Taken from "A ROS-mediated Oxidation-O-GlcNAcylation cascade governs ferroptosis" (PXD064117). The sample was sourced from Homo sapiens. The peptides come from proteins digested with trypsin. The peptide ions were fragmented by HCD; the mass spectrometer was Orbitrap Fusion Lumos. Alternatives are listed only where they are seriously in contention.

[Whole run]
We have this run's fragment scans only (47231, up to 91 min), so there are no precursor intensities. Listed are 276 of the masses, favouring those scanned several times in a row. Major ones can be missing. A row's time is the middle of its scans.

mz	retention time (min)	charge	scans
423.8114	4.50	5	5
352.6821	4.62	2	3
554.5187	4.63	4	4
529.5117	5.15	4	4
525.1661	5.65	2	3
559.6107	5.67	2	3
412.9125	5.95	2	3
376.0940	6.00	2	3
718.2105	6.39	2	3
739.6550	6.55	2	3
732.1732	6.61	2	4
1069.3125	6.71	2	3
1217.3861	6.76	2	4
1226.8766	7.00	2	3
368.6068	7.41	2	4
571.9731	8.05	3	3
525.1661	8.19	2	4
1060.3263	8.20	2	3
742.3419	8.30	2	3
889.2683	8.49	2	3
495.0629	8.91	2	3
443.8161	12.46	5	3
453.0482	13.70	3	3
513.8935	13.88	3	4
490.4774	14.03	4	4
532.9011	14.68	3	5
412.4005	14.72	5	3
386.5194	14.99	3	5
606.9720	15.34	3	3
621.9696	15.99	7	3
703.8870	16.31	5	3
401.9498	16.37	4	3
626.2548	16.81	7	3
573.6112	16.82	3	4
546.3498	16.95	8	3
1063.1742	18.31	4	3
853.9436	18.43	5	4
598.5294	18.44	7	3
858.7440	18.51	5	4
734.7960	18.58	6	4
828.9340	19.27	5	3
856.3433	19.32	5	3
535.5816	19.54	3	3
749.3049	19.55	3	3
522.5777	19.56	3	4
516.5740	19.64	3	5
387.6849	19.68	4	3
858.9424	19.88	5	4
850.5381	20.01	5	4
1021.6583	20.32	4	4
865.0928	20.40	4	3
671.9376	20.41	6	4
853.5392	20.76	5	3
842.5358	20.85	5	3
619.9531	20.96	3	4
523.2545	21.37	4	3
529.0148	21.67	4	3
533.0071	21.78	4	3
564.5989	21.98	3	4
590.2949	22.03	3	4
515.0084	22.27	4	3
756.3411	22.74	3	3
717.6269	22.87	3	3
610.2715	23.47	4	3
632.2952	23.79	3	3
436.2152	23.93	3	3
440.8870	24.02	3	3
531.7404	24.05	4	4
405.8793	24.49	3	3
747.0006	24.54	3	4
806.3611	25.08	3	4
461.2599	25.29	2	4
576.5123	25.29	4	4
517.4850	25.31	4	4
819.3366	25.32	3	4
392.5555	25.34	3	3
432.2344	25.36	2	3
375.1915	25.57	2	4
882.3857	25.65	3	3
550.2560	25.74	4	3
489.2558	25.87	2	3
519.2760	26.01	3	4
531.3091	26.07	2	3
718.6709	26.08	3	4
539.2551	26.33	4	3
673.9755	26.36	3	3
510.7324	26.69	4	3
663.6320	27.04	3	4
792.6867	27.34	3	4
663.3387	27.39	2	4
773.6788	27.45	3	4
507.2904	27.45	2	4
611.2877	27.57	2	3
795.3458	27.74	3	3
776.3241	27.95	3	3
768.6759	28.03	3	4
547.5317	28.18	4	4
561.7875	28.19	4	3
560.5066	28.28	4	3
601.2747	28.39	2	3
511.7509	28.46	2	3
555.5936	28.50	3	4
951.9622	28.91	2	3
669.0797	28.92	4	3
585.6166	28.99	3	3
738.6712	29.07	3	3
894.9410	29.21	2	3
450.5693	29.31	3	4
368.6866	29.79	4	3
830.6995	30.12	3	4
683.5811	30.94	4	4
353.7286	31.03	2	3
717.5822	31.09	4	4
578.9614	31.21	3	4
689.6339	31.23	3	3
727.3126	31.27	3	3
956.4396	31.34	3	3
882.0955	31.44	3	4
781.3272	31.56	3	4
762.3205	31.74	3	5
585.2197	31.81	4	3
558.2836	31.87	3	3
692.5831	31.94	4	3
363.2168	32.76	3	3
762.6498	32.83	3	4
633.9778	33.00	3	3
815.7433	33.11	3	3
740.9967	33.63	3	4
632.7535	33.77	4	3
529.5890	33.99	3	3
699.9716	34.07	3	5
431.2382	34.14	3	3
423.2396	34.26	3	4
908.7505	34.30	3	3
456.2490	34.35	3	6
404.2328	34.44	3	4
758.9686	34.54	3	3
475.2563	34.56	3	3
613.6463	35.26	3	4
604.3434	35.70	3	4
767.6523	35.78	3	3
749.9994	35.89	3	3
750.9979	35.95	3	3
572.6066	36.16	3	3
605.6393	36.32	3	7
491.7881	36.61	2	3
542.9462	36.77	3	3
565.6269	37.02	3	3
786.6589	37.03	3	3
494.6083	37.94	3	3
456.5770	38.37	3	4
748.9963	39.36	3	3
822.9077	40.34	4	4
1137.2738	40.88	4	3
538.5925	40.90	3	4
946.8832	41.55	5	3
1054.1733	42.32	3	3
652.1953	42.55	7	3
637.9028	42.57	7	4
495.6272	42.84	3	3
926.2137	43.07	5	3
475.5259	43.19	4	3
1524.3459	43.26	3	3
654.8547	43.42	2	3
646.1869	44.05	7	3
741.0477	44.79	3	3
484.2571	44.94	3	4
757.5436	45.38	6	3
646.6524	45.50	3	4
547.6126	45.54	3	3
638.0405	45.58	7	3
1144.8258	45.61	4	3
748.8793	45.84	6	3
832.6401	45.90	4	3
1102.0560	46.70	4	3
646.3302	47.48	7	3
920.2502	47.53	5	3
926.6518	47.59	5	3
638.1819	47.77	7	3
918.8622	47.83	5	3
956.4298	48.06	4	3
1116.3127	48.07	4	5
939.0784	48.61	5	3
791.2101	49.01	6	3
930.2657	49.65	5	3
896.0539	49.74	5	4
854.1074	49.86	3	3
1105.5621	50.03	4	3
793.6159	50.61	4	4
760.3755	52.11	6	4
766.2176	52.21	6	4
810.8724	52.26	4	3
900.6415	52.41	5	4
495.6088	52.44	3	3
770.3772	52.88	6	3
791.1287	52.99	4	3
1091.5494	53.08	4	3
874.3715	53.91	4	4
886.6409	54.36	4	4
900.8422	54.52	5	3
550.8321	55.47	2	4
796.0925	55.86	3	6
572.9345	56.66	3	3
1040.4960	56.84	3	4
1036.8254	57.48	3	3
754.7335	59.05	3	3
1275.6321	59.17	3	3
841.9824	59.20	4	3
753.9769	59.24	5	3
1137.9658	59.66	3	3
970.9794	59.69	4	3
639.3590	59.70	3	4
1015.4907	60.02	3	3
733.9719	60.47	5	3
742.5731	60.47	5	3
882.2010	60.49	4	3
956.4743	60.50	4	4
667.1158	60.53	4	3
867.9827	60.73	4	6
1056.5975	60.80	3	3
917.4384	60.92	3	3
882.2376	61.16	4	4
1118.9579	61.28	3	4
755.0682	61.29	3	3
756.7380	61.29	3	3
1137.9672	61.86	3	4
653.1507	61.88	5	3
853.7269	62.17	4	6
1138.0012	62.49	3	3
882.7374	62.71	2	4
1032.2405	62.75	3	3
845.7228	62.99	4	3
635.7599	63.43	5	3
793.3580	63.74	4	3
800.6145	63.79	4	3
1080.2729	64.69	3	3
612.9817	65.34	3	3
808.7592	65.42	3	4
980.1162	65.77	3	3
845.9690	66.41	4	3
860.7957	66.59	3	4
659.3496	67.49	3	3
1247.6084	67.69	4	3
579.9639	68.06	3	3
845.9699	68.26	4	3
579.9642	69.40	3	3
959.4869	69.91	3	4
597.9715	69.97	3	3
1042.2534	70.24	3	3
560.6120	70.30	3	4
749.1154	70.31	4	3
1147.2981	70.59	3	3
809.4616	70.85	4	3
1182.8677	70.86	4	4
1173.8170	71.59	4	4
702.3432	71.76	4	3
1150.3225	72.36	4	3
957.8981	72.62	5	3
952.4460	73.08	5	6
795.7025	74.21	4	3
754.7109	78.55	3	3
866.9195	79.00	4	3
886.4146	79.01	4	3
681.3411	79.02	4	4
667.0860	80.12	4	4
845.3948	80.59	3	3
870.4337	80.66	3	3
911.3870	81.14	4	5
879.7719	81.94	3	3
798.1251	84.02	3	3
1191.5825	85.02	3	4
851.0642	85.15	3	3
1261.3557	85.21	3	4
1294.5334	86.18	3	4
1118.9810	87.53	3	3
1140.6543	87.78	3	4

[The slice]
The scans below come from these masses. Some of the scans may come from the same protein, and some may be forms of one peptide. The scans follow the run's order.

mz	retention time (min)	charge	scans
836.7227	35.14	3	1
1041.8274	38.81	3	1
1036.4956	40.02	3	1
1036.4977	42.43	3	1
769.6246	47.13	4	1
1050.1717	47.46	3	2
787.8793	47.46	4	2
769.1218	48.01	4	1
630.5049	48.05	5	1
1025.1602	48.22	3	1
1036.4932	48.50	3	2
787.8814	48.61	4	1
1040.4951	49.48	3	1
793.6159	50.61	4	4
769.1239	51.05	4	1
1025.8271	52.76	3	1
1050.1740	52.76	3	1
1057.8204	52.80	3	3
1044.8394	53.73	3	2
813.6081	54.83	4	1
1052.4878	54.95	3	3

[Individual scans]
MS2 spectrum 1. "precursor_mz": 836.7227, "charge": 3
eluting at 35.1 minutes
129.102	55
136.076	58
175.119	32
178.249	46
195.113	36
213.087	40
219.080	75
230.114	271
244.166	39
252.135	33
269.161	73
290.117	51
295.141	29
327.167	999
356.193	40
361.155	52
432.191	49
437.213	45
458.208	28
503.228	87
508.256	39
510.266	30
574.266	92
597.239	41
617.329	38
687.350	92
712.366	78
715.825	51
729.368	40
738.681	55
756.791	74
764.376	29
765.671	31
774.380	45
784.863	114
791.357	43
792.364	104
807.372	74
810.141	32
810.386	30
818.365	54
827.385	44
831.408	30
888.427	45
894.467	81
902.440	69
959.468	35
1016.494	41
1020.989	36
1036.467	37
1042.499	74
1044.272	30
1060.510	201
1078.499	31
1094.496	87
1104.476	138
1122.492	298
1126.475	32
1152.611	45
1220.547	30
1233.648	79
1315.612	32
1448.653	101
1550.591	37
Annotation: 195.113 is int. PP; 219.080 is b2; 230.114 is y3; 252.135 is int. PPG; 290.117 is b3; 327.167 is y4; 361.155 is b4; 432.191 is b5; 437.213 is int. PPAGGG; 503.228 is b6; 510.266 is b7-CH4SO; 574.266 is b7; 687.350 is b8; 774.380 is b9; 831.408 is b10; 902.440 is b11; 959.468 is b12; 1042.499 is b13-H2O; 1060.510 is b13; 1448.653 is y21
Possible peptides:
1. M(+15.99)AAAAAALSGAGTPPAGGGAGGGGAGGGGSPPGG 0.90
From: Forkhead box protein K2 (FOXK2, Q01167)

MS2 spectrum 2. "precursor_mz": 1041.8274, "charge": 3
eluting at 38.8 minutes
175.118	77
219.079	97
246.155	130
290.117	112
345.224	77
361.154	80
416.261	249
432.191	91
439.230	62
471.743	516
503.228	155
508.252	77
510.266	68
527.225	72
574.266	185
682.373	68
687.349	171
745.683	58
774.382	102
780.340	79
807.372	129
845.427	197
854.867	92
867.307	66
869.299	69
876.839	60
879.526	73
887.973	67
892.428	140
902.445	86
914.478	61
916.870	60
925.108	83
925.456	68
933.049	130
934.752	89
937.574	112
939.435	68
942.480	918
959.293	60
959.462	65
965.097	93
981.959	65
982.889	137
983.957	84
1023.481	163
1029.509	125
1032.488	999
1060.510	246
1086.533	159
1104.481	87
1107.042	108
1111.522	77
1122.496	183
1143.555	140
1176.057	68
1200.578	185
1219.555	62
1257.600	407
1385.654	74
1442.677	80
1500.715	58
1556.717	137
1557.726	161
Compared with scan 1, this peptide measures about 615.31 Da heavier. Shared peaks include that scan's b5, b6, b7, b8, b9, b11, b12 and b13. Moved by the same mass: scan 1's y3 to 845.427 (y8 here), y4 to 942.480 (y9 here).
Annotation: 175.118 is y1; 219.079 is b2; 246.155 is y2; 290.117 is b3; 345.224 is y3; 361.154 is b4; 416.261 is y4; 432.191 is b5; 439.230 is b6-CH4SO; 471.743 is y9++; 503.228 is b6; 510.266 is b7-CH4SO; 527.225 is int. PPGGW(+31.99); 574.266 is b7; 687.349 is b8; 774.382 is b9; 845.427 is y8; 902.445 is b11; 925.456 is y9-NH3; 942.480 is y9; 959.462 is b12; 983.957 is y25++; 1023.481 is y26-H2O++; 1029.509 is y10; 1032.488 is y26++; 1060.510 is b13; 1086.533 is y11; 1111.522 is y28++; 1143.555 is y12; 1200.578 is y13; 1257.600 is y14; 1385.654 is y16; 1442.677 is y17; 1556.717 is y19; 1557.726 is y19 isotope
Possible peptides:
1. M(+15.99)AAAAAALSGAGTPPAGGGAGGGGAGGGGSPPGGW(+31.99)AVAR 0.85
2. anything else 0.15
From: Forkhead box protein K2 (FOXK2, Q01167)

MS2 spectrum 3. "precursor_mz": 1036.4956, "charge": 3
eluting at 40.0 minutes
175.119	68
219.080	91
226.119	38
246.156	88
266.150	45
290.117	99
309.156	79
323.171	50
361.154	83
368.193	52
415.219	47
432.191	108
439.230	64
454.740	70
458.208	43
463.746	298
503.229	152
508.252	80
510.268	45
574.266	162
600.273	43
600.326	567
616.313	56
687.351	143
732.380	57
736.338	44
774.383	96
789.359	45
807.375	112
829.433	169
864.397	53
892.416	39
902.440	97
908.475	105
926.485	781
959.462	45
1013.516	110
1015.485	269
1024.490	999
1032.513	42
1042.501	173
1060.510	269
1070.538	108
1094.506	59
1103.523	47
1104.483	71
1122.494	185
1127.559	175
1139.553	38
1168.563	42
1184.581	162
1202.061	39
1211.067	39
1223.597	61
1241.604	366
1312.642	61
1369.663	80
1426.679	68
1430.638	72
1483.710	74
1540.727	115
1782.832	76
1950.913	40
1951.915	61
Against scan 2, this peptide measures about 16.00 Da lighter. Recurring here: scan 2's b7, b8, b9, b11, b12, b13, y1 and y2. Shifted by that mass, divided by the ion's charge: scan 2's y8 to 829.433, y9 to 926.485, y9++ to 463.746, y10 to 1013.516, y11 to 1070.538.
Annotation: 175.119 is y1; 219.080 is b2; 226.119 is b3-CH4SO; 246.156 is y2; 266.150 is int. PPA; 290.117 is b3; 309.156 is int. PPGG; 323.171 is int. PPAG; 361.154 is b4; 368.193 is b5-CH4SO; 415.219 is y8++; 432.191 is b5; 439.230 is b6-CH4SO; 463.746 is y9++; 503.229 is b6; 510.268 is b7-CH4SO; 574.266 is b7; 687.351 is b8; 732.380 is y7; 774.383 is b9; 829.433 is y8; 902.440 is b11; 926.485 is y9; 959.462 is b12; 1013.516 is y10; 1015.485 is y26-H2O++; 1024.490 is y26++; 1032.513 is a13; 1042.501 is b13-H2O; 1060.510 is b13; 1070.538 is y11; 1103.523 is y28++; 1127.559 is y12; 1139.553 is b14-H2O; 1184.581 is y13; 1202.061 is y31-H2O++; 1211.067 is y31++; 1223.597 is y14-H2O; 1241.604 is y14; 1312.642 is y15; 1369.663 is y16; 1426.679 is y17; 1483.710 is y18; 1540.727 is y19; 1782.832 is y23; 1950.913 is y25; 1951.915 is y25 isotope
Possible peptides:
1. M(+15.99)AAAAAALSGAGTPPAGGGAGGGGAGGGGSPPGGW(+15.99)AVAR 0.65
2. anything else 0.35
From: Forkhead box protein K2 (FOXK2, Q01167), if the peptide is right

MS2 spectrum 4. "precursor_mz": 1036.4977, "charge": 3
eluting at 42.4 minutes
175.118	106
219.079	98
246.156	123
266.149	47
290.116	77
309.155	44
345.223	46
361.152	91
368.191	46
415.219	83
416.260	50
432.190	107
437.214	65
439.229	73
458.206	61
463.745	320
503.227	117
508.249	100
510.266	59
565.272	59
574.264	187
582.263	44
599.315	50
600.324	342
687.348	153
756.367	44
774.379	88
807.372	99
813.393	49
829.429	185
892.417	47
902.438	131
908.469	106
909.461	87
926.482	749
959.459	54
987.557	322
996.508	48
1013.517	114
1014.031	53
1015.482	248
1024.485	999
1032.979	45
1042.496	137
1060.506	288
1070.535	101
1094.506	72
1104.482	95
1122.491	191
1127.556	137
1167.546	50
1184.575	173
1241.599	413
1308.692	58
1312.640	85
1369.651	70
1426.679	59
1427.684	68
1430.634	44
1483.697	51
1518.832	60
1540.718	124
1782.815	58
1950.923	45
Annotation: 175.118 is y1; 219.079 is b2; 246.156 is y2; 266.149 is int. PPA; 290.116 is b3; 309.155 is int. PPGG; 345.223 is y3; 361.152 is b4; 368.191 is b5-CH4SO; 415.219 is y8++; 416.260 is y4; 432.190 is b5; 437.214 is int. PPAGGG; 439.229 is b6-CH4SO; 463.745 is y9++; 503.227 is b6; 510.266 is b7-CH4SO; 574.264 is b7; 582.263 is int. PPGGW(+15.99)A; 687.348 is b8; 756.367 is b9-H2O; 774.379 is b9; 813.393 is b10-H2O; 829.429 is y8; 902.438 is b11; 909.461 is y9-NH3; 926.482 is y9; 959.459 is b12; 996.508 is b13-CH4SO; 1013.517 is y10; 1015.482 is y26-H2O++; 1024.485 is y26++; 1042.496 is b13-H2O; 1060.506 is b13; 1070.535 is y11; 1094.506 is y28-H2O++; 1127.556 is y12; 1167.546 is y30++; 1184.575 is y13; 1241.599 is y14; 1312.640 is y15; 1369.651 is y16; 1426.679 is y17; 1427.684 is y17 isotope; 1483.697 is y18; 1540.718 is y19; 1782.815 is y23; 1950.923 is y25
Possible peptides:
1. M(+15.99)AAAAAALSGAGTPPAGGGAGGGGAGGGGSPPGGW(+15.99)AVAR 0.40
2. M(+15.99)AAAAAALSGAGTPPAGGGAGGGGAGGGGSPP(+15.99)GGWAVAR 0.30
3. anything else 0.30
From: Forkhead box protein K2 (FOXK2, Q01167), if the peptide is right

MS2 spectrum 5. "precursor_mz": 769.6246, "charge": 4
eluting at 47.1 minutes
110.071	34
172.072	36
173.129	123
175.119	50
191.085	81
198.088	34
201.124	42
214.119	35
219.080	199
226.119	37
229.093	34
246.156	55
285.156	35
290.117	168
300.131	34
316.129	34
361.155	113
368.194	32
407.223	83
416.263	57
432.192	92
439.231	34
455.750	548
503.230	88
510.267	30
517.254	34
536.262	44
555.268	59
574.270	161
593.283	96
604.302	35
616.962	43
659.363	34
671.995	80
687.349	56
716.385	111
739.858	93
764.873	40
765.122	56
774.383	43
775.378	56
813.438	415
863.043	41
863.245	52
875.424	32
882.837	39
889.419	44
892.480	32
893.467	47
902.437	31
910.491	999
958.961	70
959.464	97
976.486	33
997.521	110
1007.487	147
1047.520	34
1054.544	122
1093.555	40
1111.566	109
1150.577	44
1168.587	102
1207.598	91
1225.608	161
Compared with scan 2, the neutral mass is about 47.99 Da lighter. Recurring here: that scan's y1, y2 and y4.
Annotation: 172.072 is int. GGG; 173.129 is int. LS-CO; 175.119 is y1; 201.124 is int. LS; 214.119 is int. AAA; 226.119 is int. PAG; 229.093 is int. GGGG; 246.156 is y2; 285.156 is int. AAAA; 407.223 is y8++; 416.263 is y4; 455.750 is y9++; 604.302 is y14-H2O++; 659.363 is y6; 716.385 is y7; 765.122 is p-H2O++++; 813.438 is y8; 893.467 is y9-NH3; 910.491 is y9; 958.961 is y25-H2O++; 959.464 is y25-H2O++ isotope; 997.521 is y10; 1007.487 is y26-H2O++; 1054.544 is y11; 1093.555 is y12-H2O; 1111.566 is y12; 1150.577 is y13-H2O; 1168.587 is y13; 1207.598 is y14-H2O; 1225.608 is y14
Possible peptides:
1. MAAAAAALSGAGTPPAGGGAGGGGAGGGGSPPGGWAVAR 0.90
From: Forkhead box protein K2 (FOXK2, Q01167)

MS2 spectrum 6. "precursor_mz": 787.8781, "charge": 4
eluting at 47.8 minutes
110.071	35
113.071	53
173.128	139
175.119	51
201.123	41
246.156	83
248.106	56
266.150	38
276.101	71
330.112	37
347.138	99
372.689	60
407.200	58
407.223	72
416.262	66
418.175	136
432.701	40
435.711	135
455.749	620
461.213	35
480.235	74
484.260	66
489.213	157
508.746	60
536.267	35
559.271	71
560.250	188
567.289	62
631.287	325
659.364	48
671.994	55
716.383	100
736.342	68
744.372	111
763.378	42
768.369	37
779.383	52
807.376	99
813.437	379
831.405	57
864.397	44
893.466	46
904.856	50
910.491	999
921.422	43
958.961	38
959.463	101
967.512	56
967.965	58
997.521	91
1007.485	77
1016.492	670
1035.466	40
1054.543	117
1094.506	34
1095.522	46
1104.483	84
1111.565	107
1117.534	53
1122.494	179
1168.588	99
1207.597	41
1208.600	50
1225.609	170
Compared with scan 2, this peptide measures about 25.02 Da heavier. The peaks in common include that scan's y1, y2 and y4. Moved by the same mass: that scan's y10 to 1054.543 (y11 here), y11 to 1111.565 (y12 here), y12 to 1168.588 (y13 here), y13 to 1225.609 (y14 here).
Annotation: 173.128 is int. LS-CO; 175.119 is y1; 201.123 is int. LS; 246.156 is y2; 248.106 is a2; 266.150 is int. PPA; 276.101 is b2; 347.138 is b3; 407.223 is y8++; 416.262 is y4; 418.175 is b4; 455.749 is y9++; 489.213 is b5; 560.250 is b6; 567.289 is b7-CH4SO; 631.287 is b7; 659.364 is y6; 716.383 is y7; 744.372 is b8; 813.437 is y8; 831.405 is b9; 893.466 is y9-NH3; 910.491 is y9; 958.961 is y25-H2O++; 959.463 is b11; 967.965 is y25++; 997.521 is y10; 1007.485 is y26-H2O++; 1016.492 is b12; 1054.543 is y11; 1095.522 is y28++; 1111.565 is y12; 1117.534 is b13; 1168.588 is y13; 1207.597 is y14-H2O; 1208.600 is y14-H2O isotope; 1225.609 is y14
Possible peptides:
1. (+57.02)-M(+15.99)AAAAAALSGAGTPPAGGGAGGGGAGGGGSPPGGWAVAR 0.75
2. anything else 0.25
From: Forkhead box protein K2 (FOXK2, Q01167), if the peptide is right

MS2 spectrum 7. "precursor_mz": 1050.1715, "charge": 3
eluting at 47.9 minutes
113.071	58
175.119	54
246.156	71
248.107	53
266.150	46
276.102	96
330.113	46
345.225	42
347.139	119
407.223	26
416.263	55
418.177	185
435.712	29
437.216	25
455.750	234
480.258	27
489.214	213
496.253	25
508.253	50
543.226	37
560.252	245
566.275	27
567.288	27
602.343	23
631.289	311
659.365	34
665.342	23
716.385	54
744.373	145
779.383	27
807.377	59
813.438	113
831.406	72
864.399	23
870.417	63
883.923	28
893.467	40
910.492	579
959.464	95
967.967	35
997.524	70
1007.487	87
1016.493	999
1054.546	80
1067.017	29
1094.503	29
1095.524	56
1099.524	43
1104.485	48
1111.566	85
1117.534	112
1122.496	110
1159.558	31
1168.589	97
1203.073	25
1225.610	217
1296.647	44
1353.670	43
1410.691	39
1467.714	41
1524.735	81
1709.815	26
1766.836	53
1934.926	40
Against scan 2, the neutral mass is about 25.03 Da heavier. Recurring here: scan 2's y1, y2, y3 and y4. Moved by the same mass: scan 2's y10 to 1054.546 (y11 here), y11 to 1111.566 (y12 here), y12 to 1168.589 (y13 here), y13 to 1225.610 (y14 here), y16 to 1410.691 (y17 here).
Annotation: 175.119 is y1; 246.156 is y2; 248.107 is a2; 266.150 is int. PPA; 276.102 is b2; 345.225 is y3; 347.139 is b3; 407.223 is y8++; 416.263 is y4; 418.177 is b4; 437.216 is int. PPAGGG; 455.750 is y9++; 489.214 is b5; 496.253 is b6-CH4SO; 560.252 is b6; 566.275 is int. PPGGWA; 567.288 is b7-CH4SO; 602.343 is y5; 631.289 is b7; 659.365 is y6; 716.385 is y7; 744.373 is b8; 813.438 is y8; 831.406 is b9; 870.417 is b10-H2O; 883.923 is y23++; 893.467 is y9-NH3; 910.492 is y9; 959.464 is b11; 967.967 is y25++; 997.524 is y10; 1007.487 is y26-H2O++; 1016.493 is b12; 1054.546 is y11; 1067.017 is y27++; 1095.524 is y28++; 1099.524 is b13-H2O; 1111.566 is y12; 1117.534 is b13; 1159.558 is y30++; 1168.589 is y13; 1203.073 is y31++; 1225.610 is y14; 1296.647 is y15; 1353.670 is y16; 1410.691 is y17; 1467.714 is y18; 1524.735 is y19; 1709.815 is y22; 1766.836 is y23; 1934.926 is y25
Possible peptides:
1. (+57.02)-M(+15.99)AAAAAALSGAGTPPAGGGAGGGGAGGGGSPPGGWAVAR 0.75
2. anything else 0.25
From: Forkhead box protein K2 (FOXK2, Q01167), if the peptide is right

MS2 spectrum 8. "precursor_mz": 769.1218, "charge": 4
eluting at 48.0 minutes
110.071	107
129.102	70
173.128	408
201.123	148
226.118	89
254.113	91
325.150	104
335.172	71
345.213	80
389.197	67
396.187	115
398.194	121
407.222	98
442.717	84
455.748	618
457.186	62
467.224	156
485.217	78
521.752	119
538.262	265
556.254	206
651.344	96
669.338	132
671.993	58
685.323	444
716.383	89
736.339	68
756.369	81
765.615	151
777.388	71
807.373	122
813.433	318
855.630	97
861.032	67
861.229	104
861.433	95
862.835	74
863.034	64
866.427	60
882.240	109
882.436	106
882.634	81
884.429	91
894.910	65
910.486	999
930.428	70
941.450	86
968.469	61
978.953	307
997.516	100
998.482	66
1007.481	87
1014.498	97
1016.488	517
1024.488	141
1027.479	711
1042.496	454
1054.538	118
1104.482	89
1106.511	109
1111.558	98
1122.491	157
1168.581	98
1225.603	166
Annotation: none made
Possible peptides: not identified

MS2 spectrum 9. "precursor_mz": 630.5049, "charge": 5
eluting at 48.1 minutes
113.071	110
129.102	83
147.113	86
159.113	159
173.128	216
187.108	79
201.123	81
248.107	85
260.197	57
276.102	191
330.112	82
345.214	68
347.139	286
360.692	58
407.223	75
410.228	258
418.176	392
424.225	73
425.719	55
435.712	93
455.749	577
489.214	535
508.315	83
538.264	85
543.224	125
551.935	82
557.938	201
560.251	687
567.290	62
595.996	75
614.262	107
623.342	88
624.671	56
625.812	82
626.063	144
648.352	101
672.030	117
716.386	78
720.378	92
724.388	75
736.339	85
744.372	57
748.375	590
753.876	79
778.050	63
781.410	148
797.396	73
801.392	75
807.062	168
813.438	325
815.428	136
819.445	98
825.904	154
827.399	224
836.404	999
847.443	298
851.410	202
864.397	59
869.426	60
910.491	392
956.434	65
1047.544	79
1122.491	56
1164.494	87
Annotation: 248.107 is a2; 276.102 is b2; 347.139 is b3; 407.223 is y8++; 418.176 is b4; 455.749 is y9++; 489.214 is b5; 560.251 is b6; 567.290 is b7-CH4SO; 716.386 is y7; 744.372 is b8; 813.438 is y8; 910.491 is y9
Possible peptides:
1. (+57.02)-M(+15.99)AAAAAALSGAGTPPAGGGAGGGGAGGGGSPPGGWAVAR 0.40
2. anything else 0.60
From: Forkhead box protein K2 (FOXK2, Q01167), if the peptide is right

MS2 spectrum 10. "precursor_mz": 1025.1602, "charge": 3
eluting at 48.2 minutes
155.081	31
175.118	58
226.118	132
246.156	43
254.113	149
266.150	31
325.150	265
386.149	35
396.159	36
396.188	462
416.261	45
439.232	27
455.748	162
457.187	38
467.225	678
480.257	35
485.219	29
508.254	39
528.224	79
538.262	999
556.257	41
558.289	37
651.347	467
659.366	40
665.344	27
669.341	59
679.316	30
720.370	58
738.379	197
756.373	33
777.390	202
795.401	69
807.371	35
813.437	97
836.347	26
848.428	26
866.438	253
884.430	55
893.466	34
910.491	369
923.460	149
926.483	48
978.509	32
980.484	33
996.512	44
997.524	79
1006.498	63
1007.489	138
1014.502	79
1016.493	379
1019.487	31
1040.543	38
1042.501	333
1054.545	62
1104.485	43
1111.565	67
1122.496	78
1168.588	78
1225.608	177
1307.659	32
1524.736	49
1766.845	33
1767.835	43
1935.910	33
Annotation: none made
Possible peptides: unassigned

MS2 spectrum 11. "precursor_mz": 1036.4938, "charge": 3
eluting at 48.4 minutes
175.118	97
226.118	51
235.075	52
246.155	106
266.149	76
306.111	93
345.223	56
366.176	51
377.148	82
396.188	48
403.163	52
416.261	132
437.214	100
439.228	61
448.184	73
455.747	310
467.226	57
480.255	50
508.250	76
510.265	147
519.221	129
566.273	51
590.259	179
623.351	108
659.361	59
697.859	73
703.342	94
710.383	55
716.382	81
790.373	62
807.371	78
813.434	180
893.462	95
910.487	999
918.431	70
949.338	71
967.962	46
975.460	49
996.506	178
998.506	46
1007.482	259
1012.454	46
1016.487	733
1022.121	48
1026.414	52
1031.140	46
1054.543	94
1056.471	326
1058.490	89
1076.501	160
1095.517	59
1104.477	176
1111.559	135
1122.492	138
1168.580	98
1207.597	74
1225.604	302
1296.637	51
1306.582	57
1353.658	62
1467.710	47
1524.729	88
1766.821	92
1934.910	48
Against scan 2, this peptide measures about 16.00 Da lighter. Shared peaks include scan 2's y1, y2, y3 and y4.
Annotation: 175.118 is y1; 226.118 is int. PAG; 235.075 is b2; 246.155 is y2; 266.149 is int. PPA; 306.111 is b3; 345.223 is y3; 377.148 is b4; 416.261 is y4; 437.214 is int. PPAGGG; 448.184 is b5; 455.747 is y9++; 519.221 is b6; 566.273 is int. PPGGWA; 590.259 is b7; 659.361 is y6; 703.342 is b8; 716.382 is y7; 790.373 is b9; 813.434 is y8; 893.462 is y9-NH3; 910.487 is y9; 918.431 is b11; 967.962 is y25++; 975.460 is b12; 1007.482 is y26-H2O++; 1016.487 is y26++; 1054.543 is y11; 1058.490 is b13-H2O; 1076.501 is b13; 1095.517 is y28++; 1111.559 is y12; 1168.580 is y13; 1207.597 is y14-H2O; 1225.604 is y14; 1296.637 is y15; 1353.658 is y16; 1467.710 is y18; 1524.729 is y19; 1766.821 is y23; 1934.910 is y25
Possible peptides:
1. M(+31.99)AAAAAALSGAGTPPAGGGAGGGGAGGGGSPPGGWAVAR 0.85
2. anything else 0.15
From: Forkhead box protein K2 (FOXK2, Q01167)

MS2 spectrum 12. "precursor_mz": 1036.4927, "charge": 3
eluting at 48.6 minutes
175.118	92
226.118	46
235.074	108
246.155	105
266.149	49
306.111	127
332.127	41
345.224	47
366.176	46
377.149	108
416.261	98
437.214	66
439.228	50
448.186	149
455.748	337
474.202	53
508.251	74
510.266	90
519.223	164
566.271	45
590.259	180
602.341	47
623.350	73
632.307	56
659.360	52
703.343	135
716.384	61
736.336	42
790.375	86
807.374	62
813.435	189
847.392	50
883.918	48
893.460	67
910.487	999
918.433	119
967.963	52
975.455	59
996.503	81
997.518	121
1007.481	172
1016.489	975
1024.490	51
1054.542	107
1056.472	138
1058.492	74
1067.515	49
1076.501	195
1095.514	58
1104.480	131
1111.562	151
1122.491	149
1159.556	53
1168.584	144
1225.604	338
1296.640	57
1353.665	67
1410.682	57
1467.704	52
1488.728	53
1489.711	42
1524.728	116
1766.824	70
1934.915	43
Same precursor as scan 11 and at about the same time. Recurring here: scan 11's y16, y18, y19, y23, y25, y25++, y26++ and y28++.
Annotation: 175.118 is y1; 226.118 is int. PAG; 235.074 is b2; 246.155 is y2; 266.149 is int. PPA; 306.111 is b3; 345.224 is y3; 377.149 is b4; 416.261 is y4; 437.214 is int. PPAGGG; 448.186 is b5; 455.748 is y9++; 519.223 is b6; 566.271 is int. PPGGWA; 590.259 is b7; 602.341 is y5; 659.360 is y6; 703.343 is b8; 716.384 is y7; 790.375 is b9; 813.435 is y8; 847.392 is b10; 883.918 is y23++; 893.460 is y9-NH3; 910.487 is y9; 918.433 is b11; 967.963 is y25++; 975.455 is b12; 997.518 is y10; 1007.481 is y26-H2O++; 1016.489 is y26++; 1054.542 is y11; 1058.492 is b13-H2O; 1076.501 is b13; 1095.514 is y28++; 1111.562 is y12; 1159.556 is y30++; 1168.584 is y13; 1225.604 is y14; 1296.640 is y15; 1353.665 is y16; 1410.682 is y17; 1467.704 is y18; 1524.728 is y19; 1766.824 is y23; 1934.915 is y25
Possible peptides:
1. M(+31.99)AAAAAALSGAGTPPAGGGAGGGGAGGGGSPPGGWAVAR 0.85
2. anything else 0.15
From: Forkhead box protein K2 (FOXK2, Q01167)

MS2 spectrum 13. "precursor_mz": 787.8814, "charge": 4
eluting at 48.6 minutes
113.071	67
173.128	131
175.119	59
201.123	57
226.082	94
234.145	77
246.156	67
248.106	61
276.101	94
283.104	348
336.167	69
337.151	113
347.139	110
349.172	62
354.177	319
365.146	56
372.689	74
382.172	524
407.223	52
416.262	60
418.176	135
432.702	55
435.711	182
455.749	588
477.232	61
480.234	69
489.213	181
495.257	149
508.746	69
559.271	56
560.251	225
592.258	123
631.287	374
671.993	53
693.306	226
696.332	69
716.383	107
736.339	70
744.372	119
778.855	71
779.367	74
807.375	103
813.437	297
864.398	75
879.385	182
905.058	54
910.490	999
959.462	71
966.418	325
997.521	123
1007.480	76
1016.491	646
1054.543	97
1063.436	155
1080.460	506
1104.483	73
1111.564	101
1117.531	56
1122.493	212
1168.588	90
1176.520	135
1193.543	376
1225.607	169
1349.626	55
Relative to scan 2, this peptide measures about 25.04 Da heavier. Shared peaks include scan 2's y1, y2 and y4. Shifted by that mass: that scan's y10 to 1054.543 (y11 here), y11 to 1111.564 (y12 here), y12 to 1168.588 (y13 here), y13 to 1225.607 (y14 here).
Annotation: 173.128 is int. LS-CO; 175.119 is y1; 201.123 is int. LS; 246.156 is y2; 248.106 is a2; 276.101 is b2; 347.139 is b3; 354.177 is b4-CH4SO; 407.223 is y8++; 416.262 is y4; 418.176 is b4; 455.749 is y9++; 489.213 is b5; 560.251 is b6; 631.287 is b7; 716.383 is y7; 744.372 is b8; 813.437 is y8; 910.490 is y9; 959.462 is b11; 997.521 is y10; 1007.480 is y26-H2O++; 1016.491 is b12; 1054.543 is y11; 1111.564 is y12; 1117.531 is b13; 1168.588 is y13; 1225.607 is y14
Possible peptides:
1. (+57.02)-M(+15.99)AAAAAALSGAGTPPAGGGAGGGGAGGGGSPPGGWAVAR 0.70
2. anything else 0.30
From: Forkhead box protein K2 (FOXK2, Q01167), if the peptide is right

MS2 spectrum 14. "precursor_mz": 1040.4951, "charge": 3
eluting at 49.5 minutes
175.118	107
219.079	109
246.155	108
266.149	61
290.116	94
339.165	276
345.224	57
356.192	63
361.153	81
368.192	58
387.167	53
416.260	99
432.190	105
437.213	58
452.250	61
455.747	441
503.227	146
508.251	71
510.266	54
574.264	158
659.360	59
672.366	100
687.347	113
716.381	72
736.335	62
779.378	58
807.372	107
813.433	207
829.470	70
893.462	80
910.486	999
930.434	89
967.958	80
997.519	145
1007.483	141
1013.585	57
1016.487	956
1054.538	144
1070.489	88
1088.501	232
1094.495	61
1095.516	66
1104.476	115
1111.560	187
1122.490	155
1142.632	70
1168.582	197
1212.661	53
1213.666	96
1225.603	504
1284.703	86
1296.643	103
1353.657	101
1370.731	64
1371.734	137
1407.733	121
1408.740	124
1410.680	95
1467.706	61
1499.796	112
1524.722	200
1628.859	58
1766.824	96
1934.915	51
Compared with scan 2, the neutral mass is about 4.00 Da lighter. Shared peaks include that scan's b5, b6, b7, b8, y1, y2, y3 and y4.
Annotation: 175.118 is y1; 219.079 is b2; 246.155 is y2; 266.149 is int. PPA; 290.116 is b3; 339.165 is int. GSPP; 345.224 is y3; 361.153 is b4; 368.192 is b5-CH4SO; 416.260 is y4; 432.190 is b5; 437.213 is int. PPAGGG; 455.747 is y9++; 503.227 is b6; 510.266 is b7-CH4SO; 574.264 is b7; 659.360 is y6; 687.347 is b8; 716.381 is y7; 813.433 is y8; 893.462 is y9-NH3; 910.486 is y9; 930.434 is b11; 967.958 is y25++; 997.519 is y10; 1007.483 is y26-H2O++; 1016.487 is y26++; 1054.538 is y11; 1070.489 is b13-H2O; 1088.501 is b13; 1095.516 is y28++; 1111.560 is y12; 1168.582 is y13; 1225.603 is y14; 1296.643 is y15; 1934.915 is y25
Possible peptides:
1. M(+15.99)AAAAAALS(+27.99)GAGTPPAGGGAGGGGAGGGGSPPGGWAVAR 0.85
2. anything else 0.15
From: Forkhead box protein K2 (FOXK2, Q01167)

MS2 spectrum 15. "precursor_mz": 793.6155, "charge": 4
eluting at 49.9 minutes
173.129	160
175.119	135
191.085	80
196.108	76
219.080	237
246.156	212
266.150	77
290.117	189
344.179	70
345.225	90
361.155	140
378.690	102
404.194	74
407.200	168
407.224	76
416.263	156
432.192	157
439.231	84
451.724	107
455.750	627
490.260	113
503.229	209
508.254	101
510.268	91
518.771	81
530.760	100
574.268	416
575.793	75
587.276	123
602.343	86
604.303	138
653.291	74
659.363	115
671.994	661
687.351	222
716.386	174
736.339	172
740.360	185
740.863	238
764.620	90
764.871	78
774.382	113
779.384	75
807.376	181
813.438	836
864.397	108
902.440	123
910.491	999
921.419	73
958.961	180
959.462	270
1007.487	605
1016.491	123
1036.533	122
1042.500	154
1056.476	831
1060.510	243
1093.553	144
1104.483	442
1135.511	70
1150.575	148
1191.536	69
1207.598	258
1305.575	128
Against scan 2, this peptide measures about 47.97 Da heavier. The peaks in common include that scan's b9, b11, b12, b13, y1, y2, y3 and y4. Shifted by that mass, divided by the ion's charge: scan 2's y12 to 1191.536, y14 to 1305.575, y26++ to 1056.476, y28++ to 1135.511.
Annotation: 175.119 is y1; 191.085 is a2; 219.080 is b2; 246.156 is y2; 266.150 is int. PPA; 290.117 is b3; 345.225 is y3; 361.155 is b4; 404.194 is a5; 407.224 is y8++; 416.263 is y4; 432.192 is b5; 439.231 is b6-CH4SO; 455.750 is y9++; 490.260 is y10-H3PO4++; 503.229 is b6; 510.268 is b7-CH4SO; 518.771 is y11-H3PO4++; 574.268 is b7; 575.793 is y13-H3PO4++; 602.343 is y5; 604.303 is y14-H3PO4++; 653.291 is y14++; 659.363 is y6; 687.351 is b8; 716.386 is y7; 774.382 is b9; 813.438 is y8; 902.440 is b11; 910.491 is y9; 958.961 is y25-H3PO4++; 959.462 is b12; 1007.487 is y26-H3PO4++; 1036.533 is y11-H3PO4; 1042.500 is b13-H2O; 1056.476 is y26++; 1060.510 is b13; 1093.553 is y12-H3PO4; 1135.511 is y28++; 1150.575 is y13-H3PO4; 1191.536 is y12; 1207.598 is y14-H3PO4; 1305.575 is y14
Possible peptides:
1. M(+15.99)AAAAAALSGAGTPPAGGGAGGGGAGGGGS(+79.97)PPGGWAVAR 0.99
From: Forkhead box protein K2 (FOXK2, Q01167)

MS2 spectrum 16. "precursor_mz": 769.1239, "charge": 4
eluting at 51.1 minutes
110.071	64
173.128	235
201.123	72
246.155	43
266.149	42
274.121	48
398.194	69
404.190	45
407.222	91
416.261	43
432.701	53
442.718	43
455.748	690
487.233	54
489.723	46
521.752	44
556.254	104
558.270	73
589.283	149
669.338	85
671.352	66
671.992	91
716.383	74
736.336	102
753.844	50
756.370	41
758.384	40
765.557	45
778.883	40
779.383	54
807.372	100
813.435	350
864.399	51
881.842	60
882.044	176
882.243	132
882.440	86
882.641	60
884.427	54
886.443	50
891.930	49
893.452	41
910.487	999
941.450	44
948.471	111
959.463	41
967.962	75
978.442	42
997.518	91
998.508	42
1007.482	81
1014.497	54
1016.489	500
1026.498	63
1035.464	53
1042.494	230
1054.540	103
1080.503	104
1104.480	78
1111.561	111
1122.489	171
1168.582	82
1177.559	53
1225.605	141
Annotation: 246.155 is y2; 266.149 is int. PPA; 407.222 is y8++; 416.261 is y4; 455.748 is y9++; 556.254 is b7-H2O; 669.338 is b8-H2O; 716.383 is y7; 756.370 is b9; 813.435 is y8; 884.427 is b11; 893.452 is y9-NH3; 910.487 is y9; 941.450 is b12; 967.962 is y25++; 997.518 is y10; 1007.482 is y26-H2O++; 1014.497 is a13; 1016.489 is y26++; 1042.494 is b13; 1054.540 is y11; 1111.561 is y12; 1168.582 is y13; 1225.605 is y14
Possible peptides:
1. M(+15.99)AAAAAALS(-18.01)GAGTPPAGGGAGGGGAGGGGSPPGGWAVAR 0.25
2. M(+15.99)AAAAAALSGAGT(-18.01)PPAGGGAGGGGAGGGGSPPGGWAVAR 0.05
3. anything else 0.70
From: Forkhead box protein K2 (FOXK2, Q01167), if the peptide is right

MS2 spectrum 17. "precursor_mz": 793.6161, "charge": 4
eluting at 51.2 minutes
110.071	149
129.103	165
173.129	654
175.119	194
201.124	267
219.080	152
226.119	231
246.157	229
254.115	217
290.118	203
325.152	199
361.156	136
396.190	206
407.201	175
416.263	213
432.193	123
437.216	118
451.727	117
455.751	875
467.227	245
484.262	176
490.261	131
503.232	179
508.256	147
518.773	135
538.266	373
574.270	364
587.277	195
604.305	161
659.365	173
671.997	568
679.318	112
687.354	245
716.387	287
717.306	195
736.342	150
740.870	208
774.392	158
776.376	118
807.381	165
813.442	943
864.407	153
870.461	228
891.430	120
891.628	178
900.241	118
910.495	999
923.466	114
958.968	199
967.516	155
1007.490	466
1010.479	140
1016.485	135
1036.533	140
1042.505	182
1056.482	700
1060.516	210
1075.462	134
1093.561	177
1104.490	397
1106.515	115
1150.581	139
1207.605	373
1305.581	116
Same precursor as scan 15. Recurring here: scan 15's y4, y6, y7, y8, y9, y9++, y14 and y26++.
Annotation: 173.129 is int. LS-CO; 175.119 is y1; 201.124 is int. LS; 219.080 is b2; 226.119 is b3-CH4SO; 246.157 is y2; 290.118 is b3; 361.156 is b4; 416.263 is y4; 432.193 is b5; 437.216 is int. PPAGGG; 455.751 is y9++; 490.261 is y10-H3PO4++; 503.232 is b6; 518.773 is y11-H3PO4++; 574.270 is b7; 604.305 is y14-H3PO4++; 659.365 is y6; 687.354 is b8; 716.387 is y7; 774.392 is b9; 813.442 is y8; 910.495 is y9; 958.968 is y25-H3PO4++; 1007.490 is y26-H3PO4++; 1036.533 is y11-H3PO4; 1042.505 is b13-H2O; 1056.482 is y26++; 1060.516 is b13; 1093.561 is y12-H3PO4; 1150.581 is y13-H3PO4; 1207.605 is y14-H3PO4; 1305.581 is y14
Possible peptides:
1. M(+15.99)AAAAAALSGAGTPPAGGGAGGGGAGGGGS(+79.97)PPGGWAVAR 0.99
From: Forkhead box protein K2 (FOXK2, Q01167)

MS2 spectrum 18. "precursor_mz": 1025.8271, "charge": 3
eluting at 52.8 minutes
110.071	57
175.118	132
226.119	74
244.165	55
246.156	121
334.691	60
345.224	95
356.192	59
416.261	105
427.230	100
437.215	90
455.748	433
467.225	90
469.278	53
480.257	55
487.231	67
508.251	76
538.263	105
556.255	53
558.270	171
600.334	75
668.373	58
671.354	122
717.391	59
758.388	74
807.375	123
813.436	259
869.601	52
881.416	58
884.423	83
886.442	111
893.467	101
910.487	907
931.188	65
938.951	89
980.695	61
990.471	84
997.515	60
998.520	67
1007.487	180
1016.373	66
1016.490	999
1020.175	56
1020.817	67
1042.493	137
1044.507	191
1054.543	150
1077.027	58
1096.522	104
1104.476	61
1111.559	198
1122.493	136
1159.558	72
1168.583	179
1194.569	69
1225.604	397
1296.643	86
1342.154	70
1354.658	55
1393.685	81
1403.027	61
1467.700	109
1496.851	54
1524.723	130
The same neutral mass as scan 5, in a different charge state, but 6 min later. Recurring here: scan 5's y8, y9, y9++, y10, y11, y12, y13 and y14.
Annotation: 175.118 is y1; 226.119 is int. PAG; 246.156 is y2; 345.224 is y3; 416.261 is y4; 437.215 is int. PPAGGG; 455.748 is y9++; 487.231 is b6; 558.270 is b7; 671.354 is b8; 758.388 is b9; 813.436 is y8; 886.442 is b11; 893.467 is y9-NH3; 910.487 is y9; 997.515 is y10; 998.520 is y10 isotope; 1007.487 is y26-H2O++; 1016.490 is y26++; 1044.507 is b13; 1054.543 is y11; 1111.559 is y12; 1159.558 is y30++; 1168.583 is y13; 1225.604 is y14; 1296.643 is y15; 1467.700 is y18; 1524.723 is y19
Possible peptides:
1. MAAAAAALSGAGTPPAGGGAGGGGAGGGGSPPGGWAVAR 0.99
From: Forkhead box protein K2 (FOXK2, Q01167)

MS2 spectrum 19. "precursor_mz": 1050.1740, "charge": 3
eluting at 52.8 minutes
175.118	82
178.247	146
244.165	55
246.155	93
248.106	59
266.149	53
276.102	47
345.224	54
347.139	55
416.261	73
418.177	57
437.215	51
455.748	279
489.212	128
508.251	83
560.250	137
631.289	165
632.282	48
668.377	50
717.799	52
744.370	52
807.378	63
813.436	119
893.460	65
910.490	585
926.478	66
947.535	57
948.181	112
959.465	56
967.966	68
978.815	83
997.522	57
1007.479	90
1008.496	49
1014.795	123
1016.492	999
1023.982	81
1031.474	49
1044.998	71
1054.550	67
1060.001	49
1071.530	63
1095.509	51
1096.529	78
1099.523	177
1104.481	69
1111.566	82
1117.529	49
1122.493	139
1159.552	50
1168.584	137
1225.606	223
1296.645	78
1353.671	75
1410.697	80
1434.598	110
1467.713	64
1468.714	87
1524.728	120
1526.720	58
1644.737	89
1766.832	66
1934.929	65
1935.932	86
Relative to scan 15, the neutral mass is about 22.93 Da lighter. Recurring here: scan 15's y1, y2, y3, y4, y8, y9 and y9++. Moved by the same mass: scan 15's y12 to 1168.584 (y13 here).
Annotation: 175.118 is y1; 246.155 is y2; 248.106 is a2; 266.149 is int. PPA; 276.102 is b2; 345.224 is y3; 347.139 is b3; 416.261 is y4; 418.177 is b4; 437.215 is int. PPAGGG; 455.748 is y9++; 489.212 is b5; 560.250 is b6; 631.289 is b7; 744.370 is b8; 813.436 is y8; 893.460 is y9-NH3; 910.490 is y9; 959.465 is b11; 967.966 is y25++; 997.522 is y10; 1007.479 is y26-H2O++; 1016.492 is b12; 1054.550 is y11; 1099.523 is b13-H2O; 1111.566 is y12; 1117.529 is b13; 1159.552 is y30++; 1168.584 is y13; 1225.606 is y14; 1296.645 is y15; 1353.671 is y16; 1410.697 is y17; 1467.713 is y18; 1468.714 is y18 isotope; 1524.728 is y19; 1766.832 is y23; 1934.929 is y25; 1935.932 is y25 isotope
Possible peptides:
1. (+57.02)-M(+15.99)AAAAAALSGAGTPPAGGGAGGGGAGGGGSPPGGWAVAR 0.75
2. anything else 0.25
From: Forkhead box protein K2 (FOXK2, Q01167), if the peptide is right

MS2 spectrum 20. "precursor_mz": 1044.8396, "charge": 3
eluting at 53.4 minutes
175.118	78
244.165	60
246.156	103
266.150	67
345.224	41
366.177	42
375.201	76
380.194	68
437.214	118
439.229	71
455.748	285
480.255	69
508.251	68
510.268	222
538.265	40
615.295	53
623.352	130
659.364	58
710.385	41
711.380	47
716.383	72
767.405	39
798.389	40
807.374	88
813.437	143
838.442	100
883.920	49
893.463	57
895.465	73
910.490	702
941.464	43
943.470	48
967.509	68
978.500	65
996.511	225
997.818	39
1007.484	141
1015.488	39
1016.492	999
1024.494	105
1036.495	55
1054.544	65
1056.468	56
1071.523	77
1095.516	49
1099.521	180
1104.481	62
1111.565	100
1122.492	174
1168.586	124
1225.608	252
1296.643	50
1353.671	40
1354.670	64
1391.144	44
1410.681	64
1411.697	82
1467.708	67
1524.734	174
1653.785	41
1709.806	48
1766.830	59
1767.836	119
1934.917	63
Annotation: 175.118 is y1; 246.156 is y2; 266.150 is int. PPA; 345.224 is y3; 380.194 is int. PPAGG; 437.214 is int. PPAGGG; 455.748 is y9++; 615.295 is b7; 659.364 is y6; 716.383 is y7; 798.389 is y20++; 813.437 is y8; 883.920 is y23++; 893.463 is y9-NH3; 910.490 is y9; 943.470 is b11; 1007.484 is y26-H2O++; 1016.492 is y26++; 1054.544 is y11; 1095.516 is y28++; 1111.565 is y12; 1168.586 is y13; 1225.608 is y14; 1296.643 is y15; 1353.671 is y16; 1354.670 is y16 isotope; 1410.681 is y17; 1467.708 is y18; 1524.734 is y19; 1709.806 is y22; 1766.830 is y23; 1767.836 is y23 isotope; 1934.917 is y25
Possible peptides:
1. (+57.02)-MAAAAAALSGAGTPPAGGGAGGGGAGGGGSPPGGWAVAR 0.20
2. M(+57.02)AAAAAALSGAGTPPAGGGAGGGGAGGGGSPPGGWAVAR 0.05
3. anything else 0.75
From: Forkhead box protein K2 (FOXK2, Q01167), if the peptide is right

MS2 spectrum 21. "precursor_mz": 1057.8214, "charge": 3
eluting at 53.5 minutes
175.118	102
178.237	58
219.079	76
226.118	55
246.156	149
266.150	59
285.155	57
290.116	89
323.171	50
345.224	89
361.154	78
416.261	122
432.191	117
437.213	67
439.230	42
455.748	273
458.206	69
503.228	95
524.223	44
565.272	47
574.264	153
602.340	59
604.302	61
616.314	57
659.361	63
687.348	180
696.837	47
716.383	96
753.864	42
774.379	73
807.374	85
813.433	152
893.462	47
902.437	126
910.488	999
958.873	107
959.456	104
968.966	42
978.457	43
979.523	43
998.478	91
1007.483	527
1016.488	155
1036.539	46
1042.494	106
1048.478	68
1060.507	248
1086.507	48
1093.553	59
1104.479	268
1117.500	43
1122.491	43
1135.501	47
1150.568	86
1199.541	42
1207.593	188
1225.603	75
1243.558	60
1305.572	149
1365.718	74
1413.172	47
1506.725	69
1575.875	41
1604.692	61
Same neutral mass as scan 17, in a different charge state, but 2 min later. The peaks in common include that scan's y2, y4, y6, y7, y8, y9, y9++ and y14.
Annotation: 175.118 is y1; 219.079 is b2; 226.118 is b3-CH4SO; 246.156 is y2; 266.150 is int. PPA; 285.155 is int. AAAA; 290.116 is b3; 323.171 is int. PPAG; 345.224 is y3; 361.154 is b4; 416.261 is y4; 432.191 is b5; 437.213 is int. PPAGGG; 439.230 is b6-CH4SO; 455.748 is y9++; 503.228 is b6; 574.264 is b7; 602.340 is y5; 604.302 is y14-H3PO4++; 659.361 is y6; 687.348 is b8; 696.837 is y17-H3PO4++; 716.383 is y7; 753.864 is y19-H3PO4++; 774.379 is b9; 813.433 is y8; 893.462 is y9-NH3; 902.437 is b11; 910.488 is y9; 959.456 is b12; 1007.483 is y26-H3PO4++; 1036.539 is y11-H3PO4; 1042.494 is b13-H2O; 1060.507 is b13; 1093.553 is y12-H3PO4; 1135.501 is y28++; 1150.568 is y13-H3PO4; 1199.541 is y30++; 1207.593 is y14-H3PO4; 1305.572 is y14; 1506.725 is y19-H3PO4; 1604.692 is y19
Possible peptides:
1. M(+15.99)AAAAAALSGAGTPPAGGGAGGGGAGGGGS(+79.97)PPGGWAVAR 0.98
From: Forkhead box protein K2 (FOXK2, Q01167)

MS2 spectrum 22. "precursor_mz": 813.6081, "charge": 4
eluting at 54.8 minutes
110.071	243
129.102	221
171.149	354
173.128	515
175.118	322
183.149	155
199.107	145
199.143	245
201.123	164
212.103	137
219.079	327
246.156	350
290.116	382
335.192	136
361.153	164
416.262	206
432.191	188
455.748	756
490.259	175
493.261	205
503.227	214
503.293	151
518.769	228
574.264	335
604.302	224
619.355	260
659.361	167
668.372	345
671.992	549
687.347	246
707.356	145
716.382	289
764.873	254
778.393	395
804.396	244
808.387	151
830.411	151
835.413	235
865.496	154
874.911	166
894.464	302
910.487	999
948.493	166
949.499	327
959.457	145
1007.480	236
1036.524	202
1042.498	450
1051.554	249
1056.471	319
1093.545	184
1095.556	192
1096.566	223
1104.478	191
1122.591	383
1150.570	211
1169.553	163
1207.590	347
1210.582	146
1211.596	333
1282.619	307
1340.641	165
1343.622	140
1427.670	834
Relative to scan 21, the neutral mass is about 79.96 Da heavier. Recurring here: that scan's b12, y1, y2, y4, y6, y7, y9 and y9++.
Annotation: 173.128 is int. LS-CO; 175.118 is y1; 201.123 is int. LS; 212.103 is int. PGG; 219.079 is b2; 246.156 is y2; 290.116 is b3; 361.153 is b4; 416.262 is y4; 432.191 is b5; 455.748 is y9++; 490.259 is y10-H3PO4++; 503.227 is b6; 518.769 is y11-H3PO4++; 574.264 is b7; 604.302 is y14-H3PO4++; 659.361 is y6; 687.347 is b8; 716.382 is y7; 874.911 is y23-H3PO4++; 910.487 is y9; 959.457 is b12; 1007.480 is y26-H3PO4++; 1036.524 is y11-H3PO4; 1042.498 is b13-H3PO4; 1056.471 is y26++; 1093.545 is y12-H3PO4; 1150.570 is y13-H3PO4; 1207.590 is y14-H3PO4
Possible peptides:
1. M(+15.99)AAAAAALSGAGT(+79.97)PPAGGGAGGGGAGGGGS(+79.97)PPGGWAVAR 0.70
2. M(+15.99)AAAAAALS(+79.97)GAGTPPAGGGAGGGGAGGGGS(+79.97)PPGGWAVAR 0.25
From: Forkhead box protein K2 (FOXK2, Q01167)

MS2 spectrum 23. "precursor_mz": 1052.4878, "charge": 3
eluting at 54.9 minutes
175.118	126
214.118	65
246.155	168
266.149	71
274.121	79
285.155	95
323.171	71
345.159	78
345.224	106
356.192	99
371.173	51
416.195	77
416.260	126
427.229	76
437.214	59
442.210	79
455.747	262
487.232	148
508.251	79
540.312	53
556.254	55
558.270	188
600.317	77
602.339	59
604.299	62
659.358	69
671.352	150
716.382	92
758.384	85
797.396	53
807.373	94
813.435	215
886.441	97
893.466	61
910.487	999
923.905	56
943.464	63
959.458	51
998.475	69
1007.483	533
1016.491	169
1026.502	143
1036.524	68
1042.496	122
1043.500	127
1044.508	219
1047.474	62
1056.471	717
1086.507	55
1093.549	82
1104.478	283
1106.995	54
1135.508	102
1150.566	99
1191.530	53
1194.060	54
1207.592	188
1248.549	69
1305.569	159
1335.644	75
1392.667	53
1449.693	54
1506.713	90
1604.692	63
Compared with scan 15, the neutral mass is about 15.99 Da lighter. Shared peaks include scan 15's y7, y8, y9, y9++, y12, y14, y26++ and y28++. Shifted by that mass: scan 15's b3 to 274.121, b4 to 345.159, b5 to 416.195, b6 to 487.232, b7 to 558.270.
Annotation: 175.118 is y1; 214.118 is int. AAA; 246.155 is y2; 266.149 is int. PPA; 274.121 is b3; 285.155 is int. AAAA; 323.171 is int. PPAG; 345.159 is b4; 345.224 is y3; 416.195 is b5; 416.260 is y4; 437.214 is int. PPAGGG; 455.747 is y9++; 487.232 is b6; 558.270 is b7; 602.339 is y5; 604.299 is y14-H3PO4++; 659.358 is y6; 671.352 is b8; 716.382 is y7; 758.384 is b9; 797.396 is b10-H2O; 813.435 is y8; 886.441 is b11; 893.466 is y9-NH3; 910.487 is y9; 923.905 is y23++; 943.464 is b12; 1007.483 is y26-H3PO4++; 1026.502 is b13-H2O; 1036.524 is y11-H3PO4; 1044.508 is b13; 1047.474 is y26-H2O++; 1056.471 is y26++; 1086.507 is y28-H3PO4++; 1093.549 is y12-H3PO4; 1106.995 is y27++; 1135.508 is y28++; 1150.566 is y13-H3PO4; 1191.530 is y12; 1194.060 is y31-H3PO4++; 1207.592 is y14-H3PO4; 1248.549 is y13; 1305.569 is y14; 1335.644 is y16-H3PO4; 1392.667 is y17-H3PO4; 1449.693 is y18-H3PO4; 1506.713 is y19-H3PO4; 1604.692 is y19
Possible peptides:
1. MAAAAAALSGAGTPPAGGGAGGGGAGGGGS(+79.97)PPGGWAVAR 0.98
From: Forkhead box protein K2 (FOXK2, Q01167)

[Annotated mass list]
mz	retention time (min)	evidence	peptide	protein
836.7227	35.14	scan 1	M(+15.99)AAAAAALSGAGTPPAGGGAGGGGAGGGGSPPGG	FOXK2
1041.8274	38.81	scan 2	M(+15.99)AAAAAALSGAGTPPAGGGAGGGGAGGGGSPPGGW(+31.99)AVAR	FOXK2
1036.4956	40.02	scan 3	M(+15.99)AAAAAALSGAGTPPAGGGAGGGGAGGGGSPPGGW(+15.99)AVAR (uncertain)	FOXK2, if the peptide is right
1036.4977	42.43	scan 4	M(+15.99)AAAAAALSGAGTPPAGGGAGGGGAGGGGSPPGGW(+15.99)AVAR (only a guess)	FOXK2, if the peptide is right
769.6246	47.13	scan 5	MAAAAAALSGAGTPPAGGGAGGGGAGGGGSPPGGWAVAR	FOXK2
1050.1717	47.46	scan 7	(+57.02)-M(+15.99)AAAAAALSGAGTPPAGGGAGGGGAGGGGSPPGGWAVAR (uncertain)	FOXK2, if the peptide is right
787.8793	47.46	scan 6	(+57.02)-M(+15.99)AAAAAALSGAGTPPAGGGAGGGGAGGGGSPPGGWAVAR (uncertain)	FOXK2, if the peptide is right
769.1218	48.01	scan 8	unknown	-
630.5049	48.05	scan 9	(+57.02)-M(+15.99)AAAAAALSGAGTPPAGGGAGGGGAGGGGSPPGGWAVAR (only a guess)	FOXK2, if the peptide is right
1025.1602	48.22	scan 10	unknown	-
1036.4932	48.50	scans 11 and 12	M(+31.99)AAAAAALSGAGTPPAGGGAGGGGAGGGGSPPGGWAVAR	FOXK2
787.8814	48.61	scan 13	(+57.02)-M(+15.99)AAAAAALSGAGTPPAGGGAGGGGAGGGGSPPGGWAVAR (uncertain)	FOXK2, if the peptide is right
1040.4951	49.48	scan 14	M(+15.99)AAAAAALS(+27.99)GAGTPPAGGGAGGGGAGGGGSPPGGWAVAR	FOXK2
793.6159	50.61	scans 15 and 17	M(+15.99)AAAAAALSGAGTPPAGGGAGGGGAGGGGS(+79.97)PPGGWAVAR	FOXK2
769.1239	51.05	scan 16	M(+15.99)AAAAAALS(-18.01)GAGTPPAGGGAGGGGAGGGGSPPGGWAVAR (only a guess)	FOXK2, if the peptide is right
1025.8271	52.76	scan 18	MAAAAAALSGAGTPPAGGGAGGGGAGGGGSPPGGWAVAR	FOXK2
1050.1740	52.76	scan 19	(+57.02)-M(+15.99)AAAAAALSGAGTPPAGGGAGGGGAGGGGSPPGGWAVAR (uncertain)	FOXK2, if the peptide is right
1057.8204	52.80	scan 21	M(+15.99)AAAAAALSGAGTPPAGGGAGGGGAGGGGS(+79.97)PPGGWAVAR	FOXK2
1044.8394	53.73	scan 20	(+57.02)-MAAAAAALSGAGTPPAGGGAGGGGAGGGGSPPGGWAVAR (only a guess)	FOXK2, if the peptide is right
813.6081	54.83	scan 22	M(+15.99)AAAAAALSGAGT(+79.97)PPAGGGAGGGGAGGGGS(+79.97)PPGGWAVAR (site uncertain)	FOXK2
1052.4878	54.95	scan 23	MAAAAAALSGAGTPPAGGGAGGGGAGGGGS(+79.97)PPGGWAVAR	FOXK2

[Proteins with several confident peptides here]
- Scans 1, 2, 5, 11, 12, 14, 15, 17, 18, 21, 22 and 23: 2 peptides of Forkhead box protein K2 (FOXK2, Q01167). These scans cover residues 1-39 of its 660 residues. Scans 3, 4, 6, 7, 9, 13, 16, 19 and 20 may belong here too.